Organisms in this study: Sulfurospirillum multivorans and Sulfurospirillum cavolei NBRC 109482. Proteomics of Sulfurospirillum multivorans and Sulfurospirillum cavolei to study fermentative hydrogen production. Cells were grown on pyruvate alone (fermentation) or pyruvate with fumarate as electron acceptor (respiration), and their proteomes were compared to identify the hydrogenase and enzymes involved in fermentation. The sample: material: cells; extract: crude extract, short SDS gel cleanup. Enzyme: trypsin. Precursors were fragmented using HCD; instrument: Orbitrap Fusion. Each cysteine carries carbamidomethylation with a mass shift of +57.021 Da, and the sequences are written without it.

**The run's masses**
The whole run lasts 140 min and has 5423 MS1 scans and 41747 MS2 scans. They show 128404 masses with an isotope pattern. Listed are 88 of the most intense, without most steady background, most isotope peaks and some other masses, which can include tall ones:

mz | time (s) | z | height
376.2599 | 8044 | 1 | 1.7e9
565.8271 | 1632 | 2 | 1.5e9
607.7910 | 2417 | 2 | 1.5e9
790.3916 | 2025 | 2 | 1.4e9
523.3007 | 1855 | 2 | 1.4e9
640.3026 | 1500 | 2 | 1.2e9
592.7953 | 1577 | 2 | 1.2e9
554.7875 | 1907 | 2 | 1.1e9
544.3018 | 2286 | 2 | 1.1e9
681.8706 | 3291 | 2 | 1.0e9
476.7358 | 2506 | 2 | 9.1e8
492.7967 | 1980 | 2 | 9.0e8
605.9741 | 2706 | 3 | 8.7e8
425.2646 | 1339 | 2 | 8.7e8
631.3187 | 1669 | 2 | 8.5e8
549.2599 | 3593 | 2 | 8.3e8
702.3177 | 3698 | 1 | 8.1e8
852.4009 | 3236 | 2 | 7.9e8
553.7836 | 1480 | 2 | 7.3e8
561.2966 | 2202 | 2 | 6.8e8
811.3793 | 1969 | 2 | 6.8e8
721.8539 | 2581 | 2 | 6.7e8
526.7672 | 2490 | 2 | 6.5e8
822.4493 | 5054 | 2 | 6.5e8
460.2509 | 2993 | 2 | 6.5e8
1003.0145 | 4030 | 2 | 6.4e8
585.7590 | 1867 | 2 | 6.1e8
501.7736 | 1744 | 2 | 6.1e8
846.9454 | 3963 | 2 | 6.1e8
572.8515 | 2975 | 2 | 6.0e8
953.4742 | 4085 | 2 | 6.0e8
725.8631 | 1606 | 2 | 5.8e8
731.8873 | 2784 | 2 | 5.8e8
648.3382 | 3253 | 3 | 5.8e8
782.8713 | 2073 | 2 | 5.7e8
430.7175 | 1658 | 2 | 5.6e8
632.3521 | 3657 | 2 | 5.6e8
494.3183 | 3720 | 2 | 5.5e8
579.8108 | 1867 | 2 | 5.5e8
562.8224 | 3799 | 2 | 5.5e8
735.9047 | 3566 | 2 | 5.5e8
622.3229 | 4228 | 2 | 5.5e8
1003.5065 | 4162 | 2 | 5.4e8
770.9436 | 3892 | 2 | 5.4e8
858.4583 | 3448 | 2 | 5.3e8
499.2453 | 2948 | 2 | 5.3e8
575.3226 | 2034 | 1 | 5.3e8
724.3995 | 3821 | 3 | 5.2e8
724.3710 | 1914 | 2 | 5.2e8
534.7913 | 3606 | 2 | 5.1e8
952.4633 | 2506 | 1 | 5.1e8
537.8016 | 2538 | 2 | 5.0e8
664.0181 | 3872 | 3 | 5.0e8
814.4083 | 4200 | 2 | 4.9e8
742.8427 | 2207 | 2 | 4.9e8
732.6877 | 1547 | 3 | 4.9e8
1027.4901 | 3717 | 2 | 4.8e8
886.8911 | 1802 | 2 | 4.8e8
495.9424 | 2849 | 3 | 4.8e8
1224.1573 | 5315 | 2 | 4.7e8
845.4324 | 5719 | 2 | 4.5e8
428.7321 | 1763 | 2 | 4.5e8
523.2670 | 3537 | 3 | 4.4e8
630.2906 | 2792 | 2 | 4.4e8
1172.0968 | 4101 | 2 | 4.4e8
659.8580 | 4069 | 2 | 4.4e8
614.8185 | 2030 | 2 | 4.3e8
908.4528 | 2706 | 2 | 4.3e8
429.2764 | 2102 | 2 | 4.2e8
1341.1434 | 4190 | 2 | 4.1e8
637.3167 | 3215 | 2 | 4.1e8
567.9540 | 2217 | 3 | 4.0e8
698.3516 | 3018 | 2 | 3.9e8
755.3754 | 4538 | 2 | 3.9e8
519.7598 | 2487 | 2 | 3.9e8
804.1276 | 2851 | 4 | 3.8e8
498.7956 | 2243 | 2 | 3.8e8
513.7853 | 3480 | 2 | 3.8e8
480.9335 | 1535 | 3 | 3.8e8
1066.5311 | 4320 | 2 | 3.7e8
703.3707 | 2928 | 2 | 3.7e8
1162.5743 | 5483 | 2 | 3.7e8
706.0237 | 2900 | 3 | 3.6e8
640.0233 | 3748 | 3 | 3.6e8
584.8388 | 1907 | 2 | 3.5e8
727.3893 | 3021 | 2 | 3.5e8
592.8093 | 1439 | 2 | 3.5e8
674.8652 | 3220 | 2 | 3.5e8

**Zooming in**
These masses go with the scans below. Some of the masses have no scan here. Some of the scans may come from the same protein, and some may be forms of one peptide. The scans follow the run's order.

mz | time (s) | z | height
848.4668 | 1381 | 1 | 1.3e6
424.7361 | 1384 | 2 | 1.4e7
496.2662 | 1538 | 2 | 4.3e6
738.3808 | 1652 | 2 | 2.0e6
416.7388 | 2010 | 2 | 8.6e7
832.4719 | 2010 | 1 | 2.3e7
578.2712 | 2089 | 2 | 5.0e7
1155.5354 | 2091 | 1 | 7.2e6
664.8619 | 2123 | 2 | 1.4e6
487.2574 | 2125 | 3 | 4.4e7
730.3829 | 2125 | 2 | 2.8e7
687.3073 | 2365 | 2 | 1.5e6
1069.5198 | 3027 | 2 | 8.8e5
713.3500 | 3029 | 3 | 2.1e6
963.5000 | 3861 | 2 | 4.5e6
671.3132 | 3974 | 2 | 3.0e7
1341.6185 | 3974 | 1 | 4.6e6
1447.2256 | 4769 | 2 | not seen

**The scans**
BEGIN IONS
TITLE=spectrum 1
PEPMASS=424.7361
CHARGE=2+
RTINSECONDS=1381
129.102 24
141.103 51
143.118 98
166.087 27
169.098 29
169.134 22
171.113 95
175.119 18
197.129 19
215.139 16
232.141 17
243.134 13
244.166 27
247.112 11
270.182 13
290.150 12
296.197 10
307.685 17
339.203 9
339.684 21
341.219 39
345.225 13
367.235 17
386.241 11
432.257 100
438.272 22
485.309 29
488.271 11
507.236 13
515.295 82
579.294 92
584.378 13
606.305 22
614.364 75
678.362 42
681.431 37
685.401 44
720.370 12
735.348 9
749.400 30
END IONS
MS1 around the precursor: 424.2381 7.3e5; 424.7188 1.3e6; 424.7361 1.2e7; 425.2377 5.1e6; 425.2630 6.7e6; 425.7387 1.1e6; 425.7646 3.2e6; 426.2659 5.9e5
Peptide call: VAVM(+15.99)SIGR, probability 0.99
Source protein: Aldehyde ferredoxin oxidoreductase (aor, A0AA86AMM1)
Fragment ions: 143.118 (a2), 171.113 (b2), 175.119 (y1), 232.141 (y2), 247.112 (internal VM(+15.99)), 270.182 (b3), 290.150 (y5^2), 307.685 (y6-64^2), 339.684 (y6^2), 345.225 (y3), 432.257 (y4), 515.295 (y5-64), 579.294 (y5), 614.364 (y6-64), 678.362 (y6), 685.401 (y7-64), 749.400 (y7)

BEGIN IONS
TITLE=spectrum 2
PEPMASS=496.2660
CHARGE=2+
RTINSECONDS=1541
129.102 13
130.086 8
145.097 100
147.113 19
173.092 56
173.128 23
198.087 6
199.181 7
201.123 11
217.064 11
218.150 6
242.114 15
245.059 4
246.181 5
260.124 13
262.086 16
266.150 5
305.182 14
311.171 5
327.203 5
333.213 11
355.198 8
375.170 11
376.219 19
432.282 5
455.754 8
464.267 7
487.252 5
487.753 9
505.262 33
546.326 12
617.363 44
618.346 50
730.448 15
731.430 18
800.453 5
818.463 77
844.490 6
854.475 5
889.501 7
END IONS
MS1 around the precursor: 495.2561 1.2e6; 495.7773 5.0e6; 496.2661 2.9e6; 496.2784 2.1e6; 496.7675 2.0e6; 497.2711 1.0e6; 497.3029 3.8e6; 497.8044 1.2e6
Peptide call: M(+15.99)NIANVSVK, probability 0.99
Source protein: Aldehyde ferredoxin oxidoreductase (aor, A0AA86AMM1)
Fragment ions: 129.102 (y1-18), 130.086 (y1-17), 147.113 (y1), 198.087 (b2-64), 245.059 (b2-17), 246.181 (y2), 262.086 (b2), 311.171 (b3-64), 333.213 (y3), 375.170 (b3), 432.282 (y4), 464.267 (prec-64^2), 487.753 (prec-17^2), 546.326 (y5), 617.363 (y6), 730.448 (y7), 844.490 (y8)
Further peaks fit a co-eluting peptide: TASLIEASAK (2+), giving 173.092 (b2), 218.150 (y2), 260.124 (b3), 305.182 (y3), 376.219 (y4), 505.262 (y5), 618.346 (y6), 731.430 (y7), 818.463 (y8), 889.501 (y9)

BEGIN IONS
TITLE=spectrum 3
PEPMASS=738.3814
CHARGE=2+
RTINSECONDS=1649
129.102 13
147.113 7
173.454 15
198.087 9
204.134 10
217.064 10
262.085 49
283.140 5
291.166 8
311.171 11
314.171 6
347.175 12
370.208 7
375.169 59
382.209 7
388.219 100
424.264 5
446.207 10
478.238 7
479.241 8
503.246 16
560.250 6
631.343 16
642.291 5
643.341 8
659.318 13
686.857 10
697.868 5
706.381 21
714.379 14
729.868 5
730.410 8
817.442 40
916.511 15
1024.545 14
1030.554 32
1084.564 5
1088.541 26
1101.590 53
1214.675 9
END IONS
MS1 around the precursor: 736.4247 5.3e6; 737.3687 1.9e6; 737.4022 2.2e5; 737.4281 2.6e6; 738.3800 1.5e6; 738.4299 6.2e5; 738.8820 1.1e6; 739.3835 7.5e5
Compared with scan 2, this peptide measures about 484.23 Da heavier. Recurring here: scan 2's b2, b3 and y1. Shifted by that mass: scan 2's y2 to 730.410 (y7 here), y3 to 817.442 (y8 here), y4 to 916.511 (y9 here), y5 to 1030.554 (y10 here), y6 to 1101.590 (y11 here).
Peptide call: M(+15.99)NIANVSVKDPSGK, probability 0.99
Source protein: Aldehyde ferredoxin oxidoreductase (aor, A0AA86AMM1)
Fragment ions: 129.102 (y1-18), 147.113 (y1), 198.087 (b2-64), 204.134 (y2), 262.085 (b2), 291.166 (y3), 311.171 (b3-64), 347.175 (a3), 370.208 (y4-18), 375.169 (b3), 382.209 (b4-64), 388.219 (y4), 446.207 (b4), 503.246 (y5), 560.250 (b5), 631.343 (y6), 642.291 (b6-17), 659.318 (b6), 706.381 (prec-64^2), 729.868 (prec-17^2), 730.410 (y7), 817.442 (y8), 916.511 (y9), 1024.545 (b10-64), 1030.554 (y10), 1084.564 (y11-17), 1088.541 (b10), 1101.590 (y11), 1214.675 (y12)

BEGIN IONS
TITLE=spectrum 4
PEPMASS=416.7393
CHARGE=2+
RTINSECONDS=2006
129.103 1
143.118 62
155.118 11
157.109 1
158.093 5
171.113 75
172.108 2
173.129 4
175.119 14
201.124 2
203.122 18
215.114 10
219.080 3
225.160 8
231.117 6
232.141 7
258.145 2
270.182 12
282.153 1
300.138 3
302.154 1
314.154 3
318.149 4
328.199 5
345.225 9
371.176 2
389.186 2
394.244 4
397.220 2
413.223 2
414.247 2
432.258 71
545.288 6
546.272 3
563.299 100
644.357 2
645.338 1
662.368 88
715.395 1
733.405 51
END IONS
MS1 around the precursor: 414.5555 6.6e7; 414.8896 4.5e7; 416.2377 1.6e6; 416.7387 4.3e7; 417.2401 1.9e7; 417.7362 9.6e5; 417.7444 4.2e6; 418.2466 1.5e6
Compared with scan 1, the neutral mass is about 15.99 Da lighter. Shared peaks include that scan's b2, b3, y1, y2, y3 and y4. Shifted by that mass, divided by the ion's charge: that scan's y5 to 563.299, y5^2 to 282.153, y6 to 662.368, y7 to 733.405.
Peptide call: VAVMSIGR, probability 0.99
Source protein: Aldehyde ferredoxin oxidoreductase (aor, A0AA86AMM1)
Fragment ions: 143.118 (a2), 157.109 (y1-18), 158.093 (y1-17), 171.113 (b2), 173.129 (internal SI-28), 175.119 (y1), 201.124 (internal SI), 203.122 (internal VM-28), 215.114 (y2-17), 219.080 (internal MS), 231.117 (internal VM), 232.141 (y2), 258.145 (internal SIG), 270.182 (b3), 282.153 (y5^2), 300.138 (internal VMS-18), 302.154 (internal AVM), 318.149 (internal VMS), 328.199 (y3-17), 345.225 (y3), 389.186 (internal AVMS), 414.247 (y4-18), 432.258 (y4), 545.288 (y5-18), 546.272 (y5-17), 563.299 (y5), 644.357 (y6-18), 645.338 (y6-17), 662.368 (y6), 715.395 (y7-18), 733.405 (y7)

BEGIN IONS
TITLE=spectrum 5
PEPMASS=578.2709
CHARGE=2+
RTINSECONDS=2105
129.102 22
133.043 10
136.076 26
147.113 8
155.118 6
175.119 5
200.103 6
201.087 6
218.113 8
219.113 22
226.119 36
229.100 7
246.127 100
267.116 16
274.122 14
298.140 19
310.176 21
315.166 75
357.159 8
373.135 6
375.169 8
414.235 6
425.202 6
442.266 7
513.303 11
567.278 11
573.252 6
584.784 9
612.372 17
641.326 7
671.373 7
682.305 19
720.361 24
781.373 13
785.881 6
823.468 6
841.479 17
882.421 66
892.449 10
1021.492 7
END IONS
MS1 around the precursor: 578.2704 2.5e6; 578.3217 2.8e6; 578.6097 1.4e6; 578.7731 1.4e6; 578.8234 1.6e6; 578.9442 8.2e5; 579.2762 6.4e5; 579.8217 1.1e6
Peptide call: CITVDAADYK, probability 0.99
Source protein: Aldehyde ferredoxin oxidoreductase (aor, A0AA86AMM1)
Fragment ions: 129.102 (y1-18), 133.043 (a1), 136.076 (immonium Y), 147.113 (y1), 246.127 (a2), 274.122 (b2), 310.176 (y2), 357.159 (b3-18), 373.135 (internal DAAD), 375.169 (b3), 425.202 (y3), 567.278 (y5), 682.305 (y6), 781.373 (y7), 882.421 (y8)

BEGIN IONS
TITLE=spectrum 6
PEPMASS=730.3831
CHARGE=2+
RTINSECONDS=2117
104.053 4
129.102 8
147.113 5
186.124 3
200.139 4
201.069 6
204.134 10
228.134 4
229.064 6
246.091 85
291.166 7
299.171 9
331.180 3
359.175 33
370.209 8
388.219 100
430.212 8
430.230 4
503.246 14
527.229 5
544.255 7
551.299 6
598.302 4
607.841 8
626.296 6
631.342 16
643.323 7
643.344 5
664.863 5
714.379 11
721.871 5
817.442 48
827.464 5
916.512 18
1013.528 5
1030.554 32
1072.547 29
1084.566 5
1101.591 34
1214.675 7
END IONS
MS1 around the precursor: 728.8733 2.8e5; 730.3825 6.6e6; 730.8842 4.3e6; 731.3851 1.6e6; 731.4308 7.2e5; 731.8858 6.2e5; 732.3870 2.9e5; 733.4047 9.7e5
Against scan 3, this peptide measures about 16.00 Da lighter. Recurring here: scan 3's y4, y5, y6, y8, y9, y10, y11 and y12. Shifted by that mass: that scan's b2 to 246.091, b3 to 359.175, b4 to 430.212, b5 to 544.255, b6 to 643.323.
Peptide call: MNIANVSVKDPSGK, probability 0.99
Source protein: Aldehyde ferredoxin oxidoreductase (aor, A0AA86AMM1)
Fragment ions: 104.053 (immonium M), 129.102 (y1-18), 147.113 (y1), 186.124 (y2-18), 200.139 (internal NI-28), 204.134 (y2), 228.134 (internal NI), 229.064 (b2-17), 246.091 (b2), 291.166 (y3), 299.171 (internal NIA), 331.180 (a3), 359.175 (b3), 370.209 (y4-18), 388.219 (y4), 430.212 (b4), 430.230 (internal SVKD), 503.246 (y5), 527.229 (b5-17), 544.255 (b5), 551.299 (y11^2), 607.841 (y12^2), 626.296 (b6-17), 631.342 (y6), 643.323 (b6), 664.863 (y13^2), 721.871 (prec-17^2), 817.442 (y8), 916.512 (y9), 1013.528 (y10-17), 1030.554 (y10), 1072.547 (b10), 1084.566 (y11-17), 1101.591 (y11), 1214.675 (y12)

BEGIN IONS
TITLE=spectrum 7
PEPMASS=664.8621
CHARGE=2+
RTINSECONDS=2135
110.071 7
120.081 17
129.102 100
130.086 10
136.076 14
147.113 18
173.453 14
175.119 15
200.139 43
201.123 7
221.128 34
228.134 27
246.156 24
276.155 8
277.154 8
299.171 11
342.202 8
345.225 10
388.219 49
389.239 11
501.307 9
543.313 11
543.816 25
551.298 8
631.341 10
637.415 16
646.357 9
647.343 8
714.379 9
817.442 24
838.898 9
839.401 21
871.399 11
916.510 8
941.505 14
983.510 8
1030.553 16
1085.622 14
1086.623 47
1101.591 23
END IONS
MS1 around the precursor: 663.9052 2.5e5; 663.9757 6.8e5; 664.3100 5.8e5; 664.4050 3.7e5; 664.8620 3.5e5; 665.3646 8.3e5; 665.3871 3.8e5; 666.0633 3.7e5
Relative to scan 6, this peptide measures about 131.04 Da lighter. Recurring here: that scan's y1, y4, y6, y8, y9, y10, y11 and y11^2. Moved by the same mass: scan 6's b3 to 228.134 (b2 here), b4 to 299.171 (b3 here), b10 to 941.505 (b9 here).
Peptide call: NIANVSVKDPSGK, probability 0.99
Source protein: Aldehyde ferredoxin oxidoreductase (aor, A0AA86AMM1)
Fragment ions: 129.102 (y1-18), 130.086 (y1-17), 147.113 (y1), 200.139 (a2), 228.134 (b2), 299.171 (b3), 388.219 (y4), 551.298 (y11^2), 631.341 (y6), 817.442 (y8), 916.510 (y9), 941.505 (b9), 1030.553 (y10), 1101.591 (y11)

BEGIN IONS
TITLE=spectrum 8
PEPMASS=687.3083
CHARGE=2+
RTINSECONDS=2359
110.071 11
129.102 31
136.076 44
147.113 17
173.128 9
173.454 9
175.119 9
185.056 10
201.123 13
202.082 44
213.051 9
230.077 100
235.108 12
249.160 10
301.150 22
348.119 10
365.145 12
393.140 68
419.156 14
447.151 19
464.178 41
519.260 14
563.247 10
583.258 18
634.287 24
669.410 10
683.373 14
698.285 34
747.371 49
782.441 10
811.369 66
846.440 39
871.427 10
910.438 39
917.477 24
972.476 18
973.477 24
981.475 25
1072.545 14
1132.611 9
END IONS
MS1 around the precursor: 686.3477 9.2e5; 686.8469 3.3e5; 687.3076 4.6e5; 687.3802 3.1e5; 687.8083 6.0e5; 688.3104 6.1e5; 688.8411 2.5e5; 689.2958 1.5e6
Peptide call: DNYAVLDAM(+15.99)M(+15.99)AK, probability 0.99
Source protein: Aldehyde ferredoxin oxidoreductase (aor, A0AA86AMM1)
Fragment ions: 129.102 (y1-18), 136.076 (immonium Y), 147.113 (y1), 201.123 (y2-17), 202.082 (a2), 213.051 (b2-17), 230.077 (b2), 235.108 (internal YA), 365.145 (a3), 393.140 (b3), 447.151 (b4-17), 464.178 (b4), 519.260 (y5-64), 563.247 (b5), 583.258 (y5), 634.287 (y6-64), 698.285 (y6), 747.371 (y7-64), 811.369 (y7), 846.440 (y8-64), 910.438 (y8), 917.477 (y9-64), 981.475 (y9)

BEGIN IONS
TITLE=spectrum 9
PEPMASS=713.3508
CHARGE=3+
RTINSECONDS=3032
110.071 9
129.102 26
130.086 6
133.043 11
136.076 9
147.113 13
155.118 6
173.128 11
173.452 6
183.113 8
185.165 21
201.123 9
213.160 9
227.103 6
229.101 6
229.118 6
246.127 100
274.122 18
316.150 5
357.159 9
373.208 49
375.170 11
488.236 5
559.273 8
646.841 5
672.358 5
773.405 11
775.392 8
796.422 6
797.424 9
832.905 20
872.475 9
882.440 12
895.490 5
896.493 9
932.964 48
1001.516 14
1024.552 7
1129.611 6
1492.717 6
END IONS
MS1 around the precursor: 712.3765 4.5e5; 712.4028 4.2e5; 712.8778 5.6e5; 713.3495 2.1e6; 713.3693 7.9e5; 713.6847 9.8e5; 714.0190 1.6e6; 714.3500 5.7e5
Against scan 5, the neutral mass is about 982.50 Da heavier. Shared peaks include scan 5's b2, b3 and y1.
Peptide call: CITVDAADYKEVTIADPEK, probability 0.99
Source protein: Aldehyde ferredoxin oxidoreductase (aor, A0AA86AMM1)
Fragment ions: 129.102 (y1-18), 130.086 (y1-17), 133.043 (a1), 136.076 (immonium Y), 147.113 (y1), 173.128 (internal TV-28), 183.113 (internal TV-18), 201.123 (internal TV), 227.103 (internal PE), 229.118 (internal EV), 246.127 (a2), 274.122 (b2), 316.150 (internal TVD), 357.159 (b3-18), 373.208 (y3), 375.170 (b3), 488.236 (y4), 559.273 (y5), 646.841 (y11^2), 672.358 (y6), 773.405 (y7), 775.392 (y14^2), 832.905 (y15^2), 872.475 (y8), 882.440 (y16^2), 932.964 (y17^2), 1001.516 (y9), 1129.611 (y10)

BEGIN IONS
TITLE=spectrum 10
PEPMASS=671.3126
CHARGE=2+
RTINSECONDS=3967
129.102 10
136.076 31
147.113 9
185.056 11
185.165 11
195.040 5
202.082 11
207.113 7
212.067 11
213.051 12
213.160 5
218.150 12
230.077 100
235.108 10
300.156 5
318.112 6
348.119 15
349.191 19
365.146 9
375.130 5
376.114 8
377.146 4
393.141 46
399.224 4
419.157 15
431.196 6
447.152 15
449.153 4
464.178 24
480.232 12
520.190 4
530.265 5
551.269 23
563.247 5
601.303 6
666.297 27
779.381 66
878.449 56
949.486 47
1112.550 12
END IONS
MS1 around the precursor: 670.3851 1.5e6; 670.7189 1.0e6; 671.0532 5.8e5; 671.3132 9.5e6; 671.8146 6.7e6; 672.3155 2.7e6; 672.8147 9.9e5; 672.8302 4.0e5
Relative to scan 8, the neutral mass is about 31.99 Da lighter. Shared peaks include scan 8's b2, b3, b4, b5 and y1. Shifted by that mass: that scan's y5 to 551.269, y6 to 666.297, y7 to 779.381, y8 to 878.449, y9 to 949.486.
Peptide call: DNYAVLDAMMAK, probability 0.99
Source protein: Aldehyde ferredoxin oxidoreductase (aor, A0AA86AMM1)
Fragment ions: 129.102 (y1-18), 136.076 (immonium Y), 147.113 (y1), 185.165 (internal VL-28), 202.082 (a2), 207.113 (internal YA-28), 212.067 (b2-18), 213.051 (b2-17), 213.160 (internal VL), 218.150 (y2), 230.077 (b2), 235.108 (internal YA), 300.156 (internal LDA), 318.112 (internal DAM), 349.191 (y3), 365.146 (a3), 375.130 (b3-18), 376.114 (b3-17), 393.141 (b3), 399.224 (internal AVLD), 431.196 (internal LDAM), 447.152 (b4-17), 449.153 (internal DAMM), 464.178 (b4), 480.232 (y4), 551.269 (y5), 563.247 (b5), 666.297 (y6), 779.381 (y7), 878.449 (y8), 949.486 (y9), 1112.550 (y10)

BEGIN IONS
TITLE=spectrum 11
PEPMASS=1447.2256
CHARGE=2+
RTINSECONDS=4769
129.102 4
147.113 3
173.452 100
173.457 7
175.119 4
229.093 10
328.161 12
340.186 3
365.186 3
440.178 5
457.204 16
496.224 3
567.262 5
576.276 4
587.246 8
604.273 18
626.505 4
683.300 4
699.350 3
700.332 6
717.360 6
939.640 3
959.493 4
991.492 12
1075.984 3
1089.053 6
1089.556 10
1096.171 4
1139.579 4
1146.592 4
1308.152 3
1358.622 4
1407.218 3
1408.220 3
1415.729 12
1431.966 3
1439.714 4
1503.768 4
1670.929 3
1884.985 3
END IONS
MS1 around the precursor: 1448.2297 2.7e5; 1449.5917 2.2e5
Peptide call: NNVEFIPVPELVGKDNYAVLDAMM(+15.99)AK, probability 0.80; NNVEFIPVPELVGKDNYAVLDAM(+15.99)MAK, probability 0.05
Source protein: Aldehyde ferredoxin oxidoreductase (aor, A0AA86AMM1)
Fragment ions, assuming the first: 129.102 (y1-18), 147.113 (y1), 229.093 (b2), 328.161 (b3), 340.186 (internal PEL), 365.186 (y3), 440.178 (b4-17), 457.204 (b4), 496.224 (y4), 567.262 (y5), 576.276 (a5), 587.246 (b5-17), 604.273 (b5), 699.350 (b6-18), 700.332 (b6-17), 717.360 (b6), 1089.053 (y20^2), 1089.556 (y20^2 iso1), 1139.579 (b10)

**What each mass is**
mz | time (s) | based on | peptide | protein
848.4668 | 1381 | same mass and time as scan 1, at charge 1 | VAVM(+15.99)SIGR | aor
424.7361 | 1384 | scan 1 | VAVM(+15.99)SIGR | aor
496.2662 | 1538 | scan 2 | M(+15.99)NIANVSVK | aor
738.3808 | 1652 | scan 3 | M(+15.99)NIANVSVKDPSGK | aor
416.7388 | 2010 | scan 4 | VAVMSIGR | aor
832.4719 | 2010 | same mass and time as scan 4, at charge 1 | VAVMSIGR | aor
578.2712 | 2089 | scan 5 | CITVDAADYK | aor
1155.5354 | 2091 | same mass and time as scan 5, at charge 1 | CITVDAADYK | aor
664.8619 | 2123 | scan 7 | NIANVSVKDPSGK | aor
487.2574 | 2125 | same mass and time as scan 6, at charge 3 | MNIANVSVKDPSGK | aor
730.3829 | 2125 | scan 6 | MNIANVSVKDPSGK | aor
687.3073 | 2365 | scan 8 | DNYAVLDAM(+15.99)M(+15.99)AK | aor
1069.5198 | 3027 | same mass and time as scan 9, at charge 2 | CITVDAADYKEVTIADPEK | aor
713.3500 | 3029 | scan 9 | CITVDAADYKEVTIADPEK | aor
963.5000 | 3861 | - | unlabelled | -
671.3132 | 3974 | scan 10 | DNYAVLDAMMAK | aor
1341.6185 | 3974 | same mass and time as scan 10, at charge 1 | DNYAVLDAMMAK | aor
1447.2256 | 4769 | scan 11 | NNVEFIPVPELVGKDNYAVLDAMM(+15.99)AK (site uncertain) | aor

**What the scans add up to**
- Scans 1, 2, 3, 4, 5, 6, 7, 8, 9, 10 and 11: 8 peptides of Aldehyde ferredoxin oxidoreductase (aor, A0AA86AMM1). These scans cover residues 125-150, 155-162, 168-181 and 201-219 of its 578 residues.